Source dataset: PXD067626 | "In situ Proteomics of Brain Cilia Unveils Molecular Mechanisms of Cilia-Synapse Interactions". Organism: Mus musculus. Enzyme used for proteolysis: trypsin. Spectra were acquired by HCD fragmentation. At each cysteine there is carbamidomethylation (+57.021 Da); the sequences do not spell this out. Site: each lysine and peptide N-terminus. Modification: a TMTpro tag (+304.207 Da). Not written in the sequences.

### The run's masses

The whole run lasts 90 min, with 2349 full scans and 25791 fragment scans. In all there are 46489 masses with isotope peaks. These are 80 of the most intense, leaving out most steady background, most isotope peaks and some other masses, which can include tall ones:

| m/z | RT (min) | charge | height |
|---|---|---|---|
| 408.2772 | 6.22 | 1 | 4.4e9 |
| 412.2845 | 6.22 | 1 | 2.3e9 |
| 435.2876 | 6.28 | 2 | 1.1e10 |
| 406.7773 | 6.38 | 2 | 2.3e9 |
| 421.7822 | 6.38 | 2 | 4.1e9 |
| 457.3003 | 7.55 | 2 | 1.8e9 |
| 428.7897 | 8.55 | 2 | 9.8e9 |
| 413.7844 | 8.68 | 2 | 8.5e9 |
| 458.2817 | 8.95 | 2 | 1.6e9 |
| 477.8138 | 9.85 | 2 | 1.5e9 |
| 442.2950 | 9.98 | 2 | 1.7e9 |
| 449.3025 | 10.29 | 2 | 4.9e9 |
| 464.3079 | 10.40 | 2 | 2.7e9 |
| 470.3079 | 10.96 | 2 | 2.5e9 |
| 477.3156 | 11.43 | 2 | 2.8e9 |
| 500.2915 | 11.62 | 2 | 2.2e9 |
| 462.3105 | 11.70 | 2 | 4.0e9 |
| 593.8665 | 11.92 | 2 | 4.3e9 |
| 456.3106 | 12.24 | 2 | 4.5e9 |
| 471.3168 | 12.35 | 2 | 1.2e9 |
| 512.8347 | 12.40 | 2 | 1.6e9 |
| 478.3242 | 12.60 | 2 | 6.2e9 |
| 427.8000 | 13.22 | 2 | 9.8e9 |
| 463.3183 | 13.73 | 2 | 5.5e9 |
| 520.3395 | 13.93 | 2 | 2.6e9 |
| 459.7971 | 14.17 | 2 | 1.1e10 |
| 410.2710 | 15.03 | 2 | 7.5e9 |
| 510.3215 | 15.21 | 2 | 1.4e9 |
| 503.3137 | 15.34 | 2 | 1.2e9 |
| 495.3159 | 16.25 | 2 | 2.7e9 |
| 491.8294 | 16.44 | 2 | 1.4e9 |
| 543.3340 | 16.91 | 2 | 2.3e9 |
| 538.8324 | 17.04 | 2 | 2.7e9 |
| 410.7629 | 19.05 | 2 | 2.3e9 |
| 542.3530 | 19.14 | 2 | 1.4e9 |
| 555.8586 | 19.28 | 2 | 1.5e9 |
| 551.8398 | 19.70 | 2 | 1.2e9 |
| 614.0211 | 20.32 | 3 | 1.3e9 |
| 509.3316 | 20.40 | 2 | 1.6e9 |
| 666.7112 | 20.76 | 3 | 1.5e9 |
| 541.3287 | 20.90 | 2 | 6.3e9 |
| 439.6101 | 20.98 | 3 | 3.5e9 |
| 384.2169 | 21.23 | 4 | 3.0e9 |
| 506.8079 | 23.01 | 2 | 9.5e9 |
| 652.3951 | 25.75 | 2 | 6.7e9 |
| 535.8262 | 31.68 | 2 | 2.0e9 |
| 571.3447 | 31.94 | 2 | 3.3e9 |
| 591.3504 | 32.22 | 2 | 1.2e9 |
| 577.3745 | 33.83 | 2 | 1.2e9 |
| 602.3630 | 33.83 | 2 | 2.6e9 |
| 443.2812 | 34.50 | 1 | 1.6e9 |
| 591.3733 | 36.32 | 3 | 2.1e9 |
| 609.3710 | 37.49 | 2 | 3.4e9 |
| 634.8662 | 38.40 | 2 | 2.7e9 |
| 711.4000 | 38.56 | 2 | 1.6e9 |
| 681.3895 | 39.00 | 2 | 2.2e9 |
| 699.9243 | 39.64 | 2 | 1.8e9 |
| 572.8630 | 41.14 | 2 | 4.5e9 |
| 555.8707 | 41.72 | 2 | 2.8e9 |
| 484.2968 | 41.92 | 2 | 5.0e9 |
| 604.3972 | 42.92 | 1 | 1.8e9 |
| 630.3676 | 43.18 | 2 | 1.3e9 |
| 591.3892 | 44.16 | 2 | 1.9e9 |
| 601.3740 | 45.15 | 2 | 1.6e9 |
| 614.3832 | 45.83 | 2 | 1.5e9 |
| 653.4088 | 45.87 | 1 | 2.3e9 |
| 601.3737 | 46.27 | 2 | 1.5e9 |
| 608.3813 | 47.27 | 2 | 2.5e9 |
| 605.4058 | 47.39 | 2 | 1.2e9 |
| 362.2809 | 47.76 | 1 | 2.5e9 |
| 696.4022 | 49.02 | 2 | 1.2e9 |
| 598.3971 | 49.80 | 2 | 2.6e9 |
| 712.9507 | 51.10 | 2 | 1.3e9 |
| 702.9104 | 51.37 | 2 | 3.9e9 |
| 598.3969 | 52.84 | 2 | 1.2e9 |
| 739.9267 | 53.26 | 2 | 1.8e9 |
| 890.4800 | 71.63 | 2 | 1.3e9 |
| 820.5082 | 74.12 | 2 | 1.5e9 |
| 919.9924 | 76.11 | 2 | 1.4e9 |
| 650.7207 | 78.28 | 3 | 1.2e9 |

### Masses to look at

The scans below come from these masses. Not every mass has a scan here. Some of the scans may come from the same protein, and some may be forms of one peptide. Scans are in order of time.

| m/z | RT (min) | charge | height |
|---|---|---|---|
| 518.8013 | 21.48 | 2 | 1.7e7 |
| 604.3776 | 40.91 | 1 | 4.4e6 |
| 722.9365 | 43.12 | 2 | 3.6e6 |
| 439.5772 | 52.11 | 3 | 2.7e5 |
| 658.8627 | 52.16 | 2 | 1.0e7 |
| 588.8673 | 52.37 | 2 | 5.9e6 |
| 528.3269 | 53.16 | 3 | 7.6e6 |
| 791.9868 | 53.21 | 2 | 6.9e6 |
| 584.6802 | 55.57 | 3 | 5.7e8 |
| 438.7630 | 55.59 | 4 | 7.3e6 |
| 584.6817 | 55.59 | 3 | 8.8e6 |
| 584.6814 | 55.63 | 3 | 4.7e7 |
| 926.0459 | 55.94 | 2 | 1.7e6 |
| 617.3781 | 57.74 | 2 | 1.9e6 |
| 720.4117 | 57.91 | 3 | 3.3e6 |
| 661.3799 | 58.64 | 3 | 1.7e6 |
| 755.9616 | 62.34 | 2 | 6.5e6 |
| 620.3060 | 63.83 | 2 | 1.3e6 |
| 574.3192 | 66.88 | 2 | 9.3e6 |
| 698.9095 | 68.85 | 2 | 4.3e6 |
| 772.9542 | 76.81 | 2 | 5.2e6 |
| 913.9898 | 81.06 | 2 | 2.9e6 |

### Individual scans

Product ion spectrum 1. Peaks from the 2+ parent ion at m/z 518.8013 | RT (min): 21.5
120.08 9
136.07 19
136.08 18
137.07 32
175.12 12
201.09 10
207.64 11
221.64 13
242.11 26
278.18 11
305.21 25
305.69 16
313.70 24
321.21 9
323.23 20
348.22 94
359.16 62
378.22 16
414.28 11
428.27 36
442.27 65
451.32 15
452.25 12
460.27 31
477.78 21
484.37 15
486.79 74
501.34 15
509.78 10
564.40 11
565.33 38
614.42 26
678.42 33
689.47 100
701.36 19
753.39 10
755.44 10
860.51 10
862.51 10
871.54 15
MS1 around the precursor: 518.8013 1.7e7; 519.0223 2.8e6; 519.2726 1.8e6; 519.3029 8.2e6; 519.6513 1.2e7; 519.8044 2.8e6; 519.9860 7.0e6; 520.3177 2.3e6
What each peak is: -
Interpretation: none found

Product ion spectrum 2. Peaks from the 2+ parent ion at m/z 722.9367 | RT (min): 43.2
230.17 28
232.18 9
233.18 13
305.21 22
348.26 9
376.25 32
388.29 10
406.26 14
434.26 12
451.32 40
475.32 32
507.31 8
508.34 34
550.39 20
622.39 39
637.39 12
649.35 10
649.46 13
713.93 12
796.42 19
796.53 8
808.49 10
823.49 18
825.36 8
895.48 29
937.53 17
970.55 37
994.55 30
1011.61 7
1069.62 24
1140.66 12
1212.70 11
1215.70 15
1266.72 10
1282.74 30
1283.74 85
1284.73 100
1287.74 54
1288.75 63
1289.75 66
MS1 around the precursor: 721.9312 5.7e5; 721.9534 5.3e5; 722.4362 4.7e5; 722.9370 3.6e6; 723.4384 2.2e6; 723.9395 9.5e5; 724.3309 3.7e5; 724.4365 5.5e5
What each peak is:
y1 +K: 451.32
y2 +V: 550.39
y3 +V: 649.46
y4 +F: 796.53
y6 +NT: 1011.61
b1 +E: 434.26
b3 +NT: 649.35
b4 +F: 796.42
b5 +V: 895.48
b6 +V: 994.55
a1: 406.26
prec-18(2+): 713.93
intact tag: 305.21
Interpretation: ENTFVVK
Assignment confidence: 0.98
From: SH2B adapter protein 1 (Sh2b1, Q91ZM2)

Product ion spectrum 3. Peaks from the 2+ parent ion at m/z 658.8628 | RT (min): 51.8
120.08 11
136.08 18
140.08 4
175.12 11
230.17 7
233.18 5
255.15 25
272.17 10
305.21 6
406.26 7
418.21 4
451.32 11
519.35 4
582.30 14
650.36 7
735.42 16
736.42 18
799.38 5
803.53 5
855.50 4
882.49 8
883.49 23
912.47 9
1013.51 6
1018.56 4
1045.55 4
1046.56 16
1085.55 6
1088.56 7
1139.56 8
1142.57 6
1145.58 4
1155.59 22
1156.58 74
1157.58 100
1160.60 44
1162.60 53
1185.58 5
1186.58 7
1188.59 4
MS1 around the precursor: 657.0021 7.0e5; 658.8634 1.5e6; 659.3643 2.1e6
What each peak is:
y1 +R: 175.12
y2 +P: 272.17
y4 +FY: 582.30
b1 +T: 406.26
b2 +L: 519.35
b4 +SE: 735.42
b5 +F: 882.49
b6 +Y: 1045.55
y2-17: 255.15
y3-17: 418.21
imm(F): 120.08
imm(Y): 136.08
intact tag: 305.21
Interpretation: TLSEFYPR
Assignment confidence: 0.99
From: V-type proton ATPase subunit B, brain isoform (Atp6v1b2, P62814)

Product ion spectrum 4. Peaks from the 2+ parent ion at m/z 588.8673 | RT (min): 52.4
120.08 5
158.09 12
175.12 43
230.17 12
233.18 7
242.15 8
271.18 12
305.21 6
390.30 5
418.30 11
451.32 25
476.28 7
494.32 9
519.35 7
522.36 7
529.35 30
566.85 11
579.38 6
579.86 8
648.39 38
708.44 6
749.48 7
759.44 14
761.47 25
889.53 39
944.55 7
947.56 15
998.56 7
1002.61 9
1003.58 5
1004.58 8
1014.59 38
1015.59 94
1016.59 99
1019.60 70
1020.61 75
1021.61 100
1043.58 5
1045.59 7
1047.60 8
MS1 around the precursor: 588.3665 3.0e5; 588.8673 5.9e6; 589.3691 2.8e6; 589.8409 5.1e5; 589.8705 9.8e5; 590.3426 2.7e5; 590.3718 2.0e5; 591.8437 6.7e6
What each peak is:
y1 +R: 175.12
y4 +LQL: 529.35
y6 +TE: 759.44
b1 +L: 418.30
b2 +T: 519.35
b3 +E: 648.39
b4 +L: 761.47
b5 +Q: 889.53
b6 +L: 1002.61
y1-17: 158.09
y2-17: 271.18
a1: 390.30
prec-18(2+): 579.86
intact tag: 305.21
Interpretation: LTELQLR
Assignment confidence: 0.99
From: Leucine-rich repeat and transmembrane domain-containing protein 2 (Lrtm2, Q8BGX3) (or a close relative)

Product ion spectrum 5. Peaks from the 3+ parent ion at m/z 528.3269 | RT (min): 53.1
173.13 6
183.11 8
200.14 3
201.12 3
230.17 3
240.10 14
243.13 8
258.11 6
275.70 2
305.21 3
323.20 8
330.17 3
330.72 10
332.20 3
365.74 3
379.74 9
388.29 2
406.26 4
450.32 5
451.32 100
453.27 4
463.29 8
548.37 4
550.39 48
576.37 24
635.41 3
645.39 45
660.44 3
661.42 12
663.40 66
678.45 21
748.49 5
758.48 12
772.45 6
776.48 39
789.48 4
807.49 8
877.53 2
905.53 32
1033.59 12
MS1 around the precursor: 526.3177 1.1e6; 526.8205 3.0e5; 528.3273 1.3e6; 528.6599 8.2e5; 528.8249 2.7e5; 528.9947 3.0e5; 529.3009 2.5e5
What each peak is:
y1 +K: 451.32
y2 +V: 550.39
y2(2+): 275.70
y3 +Q: 678.45
y4 +E: 807.49
b1 +T: 406.26
b2 +G: 463.29
b3 +L: 576.37
b4 +S: 663.40
b5 +L: 776.48
b6 +E: 905.53
b7 +Q: 1033.59
y3-18: 660.44
y3-17: 661.42
y4-18: 789.48
b4-18: 645.39
b5-18: 758.48
a3: 548.37
a4: 635.41
a5: 748.49
a6: 877.53
internal LS-28: 173.13
internal LS-18: 183.11
internal LS: 201.12
internal EQ-18: 240.10
internal LE: 243.13
internal EQ: 258.11
internal SLE: 330.17
intact tag: 305.21
Interpretation: TGLSLEQVK
Assignment confidence: 0.99
From: Sarcoplasmic/endoplasmic reticulum calcium ATPase 2 (Atp2a2, O55143)

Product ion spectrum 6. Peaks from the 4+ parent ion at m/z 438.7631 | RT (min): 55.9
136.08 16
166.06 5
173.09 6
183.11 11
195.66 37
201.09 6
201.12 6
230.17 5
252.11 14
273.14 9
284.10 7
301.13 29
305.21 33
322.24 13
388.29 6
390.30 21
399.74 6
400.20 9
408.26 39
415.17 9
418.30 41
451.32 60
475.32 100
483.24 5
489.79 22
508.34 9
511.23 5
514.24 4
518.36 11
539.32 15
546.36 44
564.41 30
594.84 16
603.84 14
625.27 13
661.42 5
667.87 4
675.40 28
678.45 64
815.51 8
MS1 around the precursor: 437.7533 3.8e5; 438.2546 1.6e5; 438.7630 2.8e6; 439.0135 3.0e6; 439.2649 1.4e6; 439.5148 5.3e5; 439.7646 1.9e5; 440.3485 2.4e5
What each peak is:
y1 +K: 451.32
y2 +L: 564.41
y3 +N: 678.45
y4 +H: 815.51
y4(2+): 408.26
y5(2+) +Y: 489.79
y6(2+) +V: 539.32
y7(2+) +E: 603.84
y9(2+) +GA: 667.87
b1 +I: 418.30
b2 +G: 475.32
b3 +A: 546.36
b4 +E: 675.40
y3-17: 661.42
y4-17(2+): 399.74
y7-18(2+): 594.84
a1: 390.30
a3: 518.36
internal AE-28: 173.09
internal AE: 201.09
internal HN: 252.11
internal YH-28: 273.14
internal YH: 301.13
internal VYH: 400.20
internal YHN: 415.17
internal VYHN: 514.24
imm(Y): 136.08
intact tag: 305.21
Interpretation: IGAEVYHNLK
Assignment confidence: 0.99
From: Alpha-enolase (Eno1, P17182)

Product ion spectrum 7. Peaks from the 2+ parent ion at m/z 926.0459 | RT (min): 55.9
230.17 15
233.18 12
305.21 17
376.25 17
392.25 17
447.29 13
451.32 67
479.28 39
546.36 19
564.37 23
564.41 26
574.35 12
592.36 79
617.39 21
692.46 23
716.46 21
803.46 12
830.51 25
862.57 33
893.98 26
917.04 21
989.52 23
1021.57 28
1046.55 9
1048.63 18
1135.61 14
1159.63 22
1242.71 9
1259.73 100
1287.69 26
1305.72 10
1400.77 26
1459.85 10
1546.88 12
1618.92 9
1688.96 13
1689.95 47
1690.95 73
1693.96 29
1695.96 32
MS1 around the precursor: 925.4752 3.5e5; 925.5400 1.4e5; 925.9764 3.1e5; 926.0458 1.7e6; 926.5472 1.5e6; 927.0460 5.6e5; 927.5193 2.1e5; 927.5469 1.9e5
What each peak is:
y1 +K: 451.32
y2 +L: 564.41
y3 +Q: 692.46
y5 +GL: 862.57
y7 +GE: 1048.63
y9 +PN: 1259.73
y11 +SL: 1459.85
b1 +S: 392.25
b2 +S: 479.28
b3 +L: 592.36
b5 +PN: 803.46
b7 +GE: 989.52
b8 +G: 1046.55
b9 +L: 1159.63
b10 +Q: 1287.69
b11 +L: 1400.77
y9-17: 1242.71
b3-18: 574.35
a3: 564.37
prec-18(2+): 917.04
intact tag: 305.21
Interpretation: SSLPNGEGLQLK
Assignment confidence: 0.99
From: Protein phosphatase 1H (Ppm1h, Q3UYC0)

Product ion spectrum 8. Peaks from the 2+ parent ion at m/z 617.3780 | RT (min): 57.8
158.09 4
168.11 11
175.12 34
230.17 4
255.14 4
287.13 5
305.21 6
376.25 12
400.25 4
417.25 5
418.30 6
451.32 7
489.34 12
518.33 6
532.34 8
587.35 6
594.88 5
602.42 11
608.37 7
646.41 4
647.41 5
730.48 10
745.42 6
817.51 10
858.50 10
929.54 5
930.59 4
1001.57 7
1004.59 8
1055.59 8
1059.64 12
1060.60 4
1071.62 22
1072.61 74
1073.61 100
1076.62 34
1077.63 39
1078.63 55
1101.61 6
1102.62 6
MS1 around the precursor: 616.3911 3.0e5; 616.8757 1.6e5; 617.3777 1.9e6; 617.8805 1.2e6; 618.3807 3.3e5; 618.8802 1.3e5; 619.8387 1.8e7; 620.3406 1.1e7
What each peak is:
y1 +R: 175.12
y3 +LE: 417.25
y6 +LQS: 745.42
y7 +L: 858.50
b1 +A: 376.25
b2 +L: 489.34
b3 +L: 602.42
b4 +Q: 730.48
b5 +S: 817.51
b6 +L: 930.59
b7 +E: 1059.64
y1-17: 158.09
y2-17: 287.13
prec-18(2+): 608.37
intact tag: 305.21
Interpretation: ALLQSLER
Assignment confidence: 0.99
From: Leucine-rich repeat-containing protein 40 (Lrrc40, Q9CRC8)

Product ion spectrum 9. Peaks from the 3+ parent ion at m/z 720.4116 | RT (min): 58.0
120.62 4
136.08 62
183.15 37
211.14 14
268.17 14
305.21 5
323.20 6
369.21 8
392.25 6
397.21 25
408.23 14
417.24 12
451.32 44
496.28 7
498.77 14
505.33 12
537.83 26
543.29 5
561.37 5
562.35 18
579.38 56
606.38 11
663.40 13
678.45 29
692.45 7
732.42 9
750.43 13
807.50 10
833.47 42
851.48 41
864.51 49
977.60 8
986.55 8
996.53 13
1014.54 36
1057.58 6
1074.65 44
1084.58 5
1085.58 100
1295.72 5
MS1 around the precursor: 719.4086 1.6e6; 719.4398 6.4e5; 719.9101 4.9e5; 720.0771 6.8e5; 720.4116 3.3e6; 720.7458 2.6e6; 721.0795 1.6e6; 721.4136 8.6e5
What each peak is:
y1 +K: 451.32
y2 +Q: 579.38
y3 +V: 678.45
y4 +E: 807.50
y5 +G: 864.51
y6 +I: 977.60
y7 +P: 1074.65
y7(2+): 537.83
b1 +S: 392.25
b2 +I: 505.33
b3 +T: 606.38
b4 +G: 663.40
b5 +S: 750.43
b6 +T: 851.48
b7 +Y: 1014.54
b8 +A: 1085.58
b10 +PI: 1295.72
y2-18: 561.37
y2-17: 562.35
b5-18: 732.42
b6-18: 833.47
b7-18: 996.53
a7: 986.55
a8: 1057.58
internal PI-28: 183.15
internal PI: 211.14
internal PIG: 268.17
internal PIGE: 397.21
internal PIGEV: 496.28
imm(Y): 136.08
intact tag: 305.21
Interpretation: SITGSTYAPIGEVQK
Assignment confidence: 0.99
From: Sarcoplasmic/endoplasmic reticulum calcium ATPase 2 (Atp2a2, O55143)

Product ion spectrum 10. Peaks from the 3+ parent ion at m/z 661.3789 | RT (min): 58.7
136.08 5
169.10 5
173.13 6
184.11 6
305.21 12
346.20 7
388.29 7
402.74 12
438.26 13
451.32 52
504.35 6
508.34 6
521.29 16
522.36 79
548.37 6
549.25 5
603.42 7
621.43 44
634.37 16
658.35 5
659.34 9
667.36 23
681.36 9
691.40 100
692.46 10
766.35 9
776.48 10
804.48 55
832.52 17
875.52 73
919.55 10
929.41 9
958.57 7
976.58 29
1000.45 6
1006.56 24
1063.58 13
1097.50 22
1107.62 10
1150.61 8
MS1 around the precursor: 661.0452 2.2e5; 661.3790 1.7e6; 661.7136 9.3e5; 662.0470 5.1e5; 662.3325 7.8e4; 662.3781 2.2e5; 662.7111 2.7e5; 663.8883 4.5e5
What each peak is:
y1 +K: 451.32
y2 +A: 522.36
y3 +V: 621.43
y4 +A: 692.46
y6 +GT[Dehydrated]: 832.52
y7 +S: 919.55
y8 +G: 976.58
y9 +M: 1107.62
b2 +SE: 521.29
b3 +I: 634.37
b4 +G: 691.40
b5 +I: 804.48
b6 +A: 875.52
b7 +M: 1006.56
b8 +G: 1063.58
b9 +S: 1150.61
y2-18: 504.35
y3-18: 603.42
y8-18: 958.57
a5: 776.48
intact tag: 305.21
Interpretation: SEIGIAMGSGT[Dehydrated]AVAK
Assignment confidence: 0.85
From: Sarcoplasmic/endoplasmic reticulum calcium ATPase 2 (Atp2a2, O55143)

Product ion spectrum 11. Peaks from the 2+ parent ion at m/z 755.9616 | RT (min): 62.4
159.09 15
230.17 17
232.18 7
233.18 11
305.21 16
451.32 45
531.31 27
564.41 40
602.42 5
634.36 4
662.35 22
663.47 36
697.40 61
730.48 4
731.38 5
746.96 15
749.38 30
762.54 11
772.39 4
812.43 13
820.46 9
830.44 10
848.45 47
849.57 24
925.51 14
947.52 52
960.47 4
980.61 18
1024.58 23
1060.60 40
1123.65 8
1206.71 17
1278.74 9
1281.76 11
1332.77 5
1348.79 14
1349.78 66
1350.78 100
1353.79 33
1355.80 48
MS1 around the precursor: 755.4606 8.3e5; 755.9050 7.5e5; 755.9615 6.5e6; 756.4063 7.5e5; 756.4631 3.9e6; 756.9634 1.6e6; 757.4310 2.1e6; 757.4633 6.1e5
What each peak is:
y1 +K: 451.32
y2 +L: 564.41
y3 +V: 663.47
y4 +V: 762.54
y5 +S: 849.57
y6 +M: 980.61
b2 +PE: 531.31
b3 +M: 662.35
b4 +S: 749.38
b5 +V: 848.45
b6 +V: 947.52
b7 +L: 1060.60
b4-18: 731.38
b5-18: 830.44
a3: 634.36
a5: 820.46
prec-18(2+): 746.96
intact tag: 305.21
Interpretation: PEMSVVLK
Assignment confidence: 0.99
From: Puromycin-sensitive aminopeptidase (Npepps, Q11011)

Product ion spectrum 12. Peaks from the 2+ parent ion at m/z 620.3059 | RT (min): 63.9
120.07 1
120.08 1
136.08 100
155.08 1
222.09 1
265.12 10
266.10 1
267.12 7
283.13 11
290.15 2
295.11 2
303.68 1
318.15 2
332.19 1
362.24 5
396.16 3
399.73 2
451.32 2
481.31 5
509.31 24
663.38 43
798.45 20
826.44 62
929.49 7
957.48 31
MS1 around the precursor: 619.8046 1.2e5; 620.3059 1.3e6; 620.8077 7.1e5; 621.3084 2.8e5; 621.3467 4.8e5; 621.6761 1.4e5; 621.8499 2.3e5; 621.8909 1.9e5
What each peak is:
y1 +T: 120.07
y2 +Y: 283.13
b1 +G: 362.24
b2 +F: 509.31
b4 +PG: 663.38
b5 +Y: 826.44
b6 +M: 957.48
y2-18: 265.12
y3-18: 396.16
a2: 481.31
a5: 798.45
a6: 929.49
internal PG: 155.08
internal YM-28: 267.12
internal YM: 295.11
internal PGY: 318.15
imm(F): 120.08
imm(Y): 136.08
Interpretation: GFPGYMYT
Assignment confidence: 0.99
From: V-type proton ATPase subunit B, brain isoform (Atp6v1b2, P62814) (or a close relative)

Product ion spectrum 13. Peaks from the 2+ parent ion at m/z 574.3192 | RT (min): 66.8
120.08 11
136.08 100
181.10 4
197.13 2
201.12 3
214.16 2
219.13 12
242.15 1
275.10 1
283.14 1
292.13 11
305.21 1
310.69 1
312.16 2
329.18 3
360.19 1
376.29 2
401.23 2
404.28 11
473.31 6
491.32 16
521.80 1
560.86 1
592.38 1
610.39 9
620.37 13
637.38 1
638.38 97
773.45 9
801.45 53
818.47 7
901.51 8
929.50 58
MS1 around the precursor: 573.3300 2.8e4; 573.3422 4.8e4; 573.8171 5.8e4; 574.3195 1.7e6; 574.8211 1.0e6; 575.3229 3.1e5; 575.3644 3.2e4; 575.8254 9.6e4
What each peak is:
y2 +LS: 219.13
b1 +V: 404.28
b2 +S: 491.32
b3 +F: 638.38
b4 +Y: 801.45
b5 +Q: 929.50
y2-18: 201.12
y3-18: 329.18
b2-18: 473.31
b3-18: 620.37
a1: 376.29
a3: 610.39
a4: 773.45
a5: 901.51
internal QL-28: 214.16
internal QL: 242.15
internal YQ: 292.13
imm(F): 120.08
imm(Y): 136.08
intact tag: 305.21
Interpretation: VSFYQLS
Assignment confidence: 0.98
From: Sarcoplasmic/endoplasmic reticulum calcium ATPase 2 (Atp2a2, O55143)

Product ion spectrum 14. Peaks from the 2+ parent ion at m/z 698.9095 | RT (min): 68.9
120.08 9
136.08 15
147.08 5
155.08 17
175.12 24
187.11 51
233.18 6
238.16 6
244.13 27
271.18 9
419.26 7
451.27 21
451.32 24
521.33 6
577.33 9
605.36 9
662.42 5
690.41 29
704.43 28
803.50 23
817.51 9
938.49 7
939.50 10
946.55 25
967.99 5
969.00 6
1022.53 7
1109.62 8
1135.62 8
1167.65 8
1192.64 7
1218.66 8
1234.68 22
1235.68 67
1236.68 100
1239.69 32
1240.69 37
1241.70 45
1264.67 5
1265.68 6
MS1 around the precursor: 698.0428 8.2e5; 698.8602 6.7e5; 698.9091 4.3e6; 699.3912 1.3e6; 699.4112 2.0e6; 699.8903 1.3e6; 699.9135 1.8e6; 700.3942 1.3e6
What each peak is:
y1 +R: 175.12
y3 +YL: 451.27
b4: 605.36
b5 +V: 704.43
b6 +L: 817.51
b7 +E: 946.55
b8 +Y: 1109.62
y2-17: 271.18
internal TAA: 244.13
imm(Y): 136.08
Interpretation: GTAAVLEYLR
Assignment confidence: 0.99
From: Leucine-rich repeat-containing protein 40 (Lrrc40, Q9CRC8)

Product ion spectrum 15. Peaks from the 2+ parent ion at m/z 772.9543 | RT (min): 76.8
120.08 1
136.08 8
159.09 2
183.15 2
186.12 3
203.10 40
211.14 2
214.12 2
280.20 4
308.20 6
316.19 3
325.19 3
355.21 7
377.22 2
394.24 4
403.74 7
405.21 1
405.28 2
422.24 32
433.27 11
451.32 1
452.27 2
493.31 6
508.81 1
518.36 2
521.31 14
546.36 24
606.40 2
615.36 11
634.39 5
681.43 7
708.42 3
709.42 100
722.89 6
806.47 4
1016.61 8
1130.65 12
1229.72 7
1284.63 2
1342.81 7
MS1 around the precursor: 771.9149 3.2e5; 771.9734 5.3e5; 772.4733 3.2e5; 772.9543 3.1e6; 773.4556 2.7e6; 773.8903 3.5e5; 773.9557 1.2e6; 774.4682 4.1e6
What each peak is:
y2 +PS: 203.10
y3 +L: 316.19
b1 +Q: 433.27
b2 +I: 546.36
b3 +Y: 709.42
b4 +P: 806.47
b6 +PI: 1016.61
b7 +N: 1130.65
b8 +V: 1229.72
b9 +L: 1342.81
a1: 405.28
a2: 518.36
a3: 681.43
internal PI-28: 183.15
internal NV-28: 186.12
internal PI: 211.14
internal NV: 214.12
internal PPI: 308.20
internal PIN: 325.19
internal PPIN: 422.24
internal PPINV: 521.31
internal PPINVL: 634.39
imm(Y): 136.08
Interpretation: QIYPPINVLPS
Assignment confidence: 0.99
From: V-type proton ATPase subunit B, brain isoform (Atp6v1b2, P62814)

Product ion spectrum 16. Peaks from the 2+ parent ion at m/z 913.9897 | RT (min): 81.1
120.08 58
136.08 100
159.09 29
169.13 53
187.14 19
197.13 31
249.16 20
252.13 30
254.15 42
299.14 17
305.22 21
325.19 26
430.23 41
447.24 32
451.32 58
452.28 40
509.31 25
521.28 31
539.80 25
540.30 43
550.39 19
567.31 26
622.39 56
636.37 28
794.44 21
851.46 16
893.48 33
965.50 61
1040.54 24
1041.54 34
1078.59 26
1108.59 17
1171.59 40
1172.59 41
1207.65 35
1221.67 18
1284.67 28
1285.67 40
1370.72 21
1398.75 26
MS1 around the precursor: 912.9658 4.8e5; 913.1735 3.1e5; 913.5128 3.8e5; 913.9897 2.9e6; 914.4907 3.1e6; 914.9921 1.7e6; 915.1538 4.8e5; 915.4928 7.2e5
What each peak is:
y5: 430.23
b3 +LAM[Oxidation]: 636.37
b5 +QE: 893.48
b6 +F: 1040.54
b7 +M: 1171.59
b8 +I: 1284.67
imm(F): 120.08
intact tag: 305.22
b7 M+1: 1172.59
b8 M+1: 1285.67
Interpretation: LAM[Oxidation]QEFMILPVGAS
Assignment confidence: 0.85
From: Alpha-enolase (Eno1, P17182) (or a close relative)

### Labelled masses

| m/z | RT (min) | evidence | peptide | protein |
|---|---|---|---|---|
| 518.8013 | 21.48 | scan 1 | unknown | - |
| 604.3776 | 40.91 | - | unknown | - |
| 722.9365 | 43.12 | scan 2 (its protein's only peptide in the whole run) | ENTFVVK | Sh2b1 (rests on one peptide) |
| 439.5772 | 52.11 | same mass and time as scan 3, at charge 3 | TLSEFYPR | Atp6v1b2 |
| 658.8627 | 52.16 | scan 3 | TLSEFYPR | Atp6v1b2 |
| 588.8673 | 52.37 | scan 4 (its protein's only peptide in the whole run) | LTELQLR | Lrtm2 (or a close relative) (rests on one peptide) |
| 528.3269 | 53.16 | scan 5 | TGLSLEQVK | Atp2a2 |
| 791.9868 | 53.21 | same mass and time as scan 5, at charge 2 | TGLSLEQVK | Atp2a2 |
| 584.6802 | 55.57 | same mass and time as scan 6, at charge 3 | IGAEVYHNLK | Eno1 |
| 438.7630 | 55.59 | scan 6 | IGAEVYHNLK | Eno1 |
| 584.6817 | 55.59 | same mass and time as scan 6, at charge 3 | IGAEVYHNLK | Eno1 |
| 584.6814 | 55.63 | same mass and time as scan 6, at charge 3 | IGAEVYHNLK | Eno1 |
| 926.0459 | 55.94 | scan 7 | SSLPNGEGLQLK | Ppm1h |
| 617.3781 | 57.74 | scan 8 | ALLQSLER | Lrrc40 |
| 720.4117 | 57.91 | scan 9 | SITGSTYAPIGEVQK | Atp2a2 |
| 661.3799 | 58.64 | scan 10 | SEIGIAMGSGT[Dehydrated]AVAK | Atp2a2 |
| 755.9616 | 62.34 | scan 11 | PEMSVVLK | Npepps |
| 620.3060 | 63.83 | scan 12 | GFPGYMYT | Atp6v1b2 (or a close relative) |
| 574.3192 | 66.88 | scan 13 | VSFYQLS | Atp2a2 |
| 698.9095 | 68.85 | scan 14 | GTAAVLEYLR | Lrrc40 |
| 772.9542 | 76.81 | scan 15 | QIYPPINVLPS | Atp6v1b2 |
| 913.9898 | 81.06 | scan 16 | LAM[Oxidation]QEFMILPVGAS | Eno1 (or a close relative) |

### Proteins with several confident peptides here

- Scans 3, 12 and 15: 3 peptides of V-type proton ATPase subunit B, brain isoform (Atp6v1b2, P62814). These scans cover residues 322-329, 387-397 and 499-506 of its 511 residues. 1 of the peptides could also come from a close relative.
- Scans 5, 9, 10 and 13: 4 peptides of Sarcoplasmic/endoplasmic reticulum calcium ATPase 2 (Atp2a2, O55143). These scans cover residues 22-30, 383-397, 713-727 and 864-870 of its 1044 residues.
- Scans 6 and 16: 2 peptides of Alpha-enolase (Eno1, P17182). These scans cover residues 163-176 and 184-193 of its 434 residues. 1 of the peptides could also come from a close relative.
- Scans 8 and 14: 2 peptides of Leucine-rich repeat-containing protein 40 (Lrrc40, Q9CRC8). These scans cover residues 309-316 and 588-597 of its 602 residues.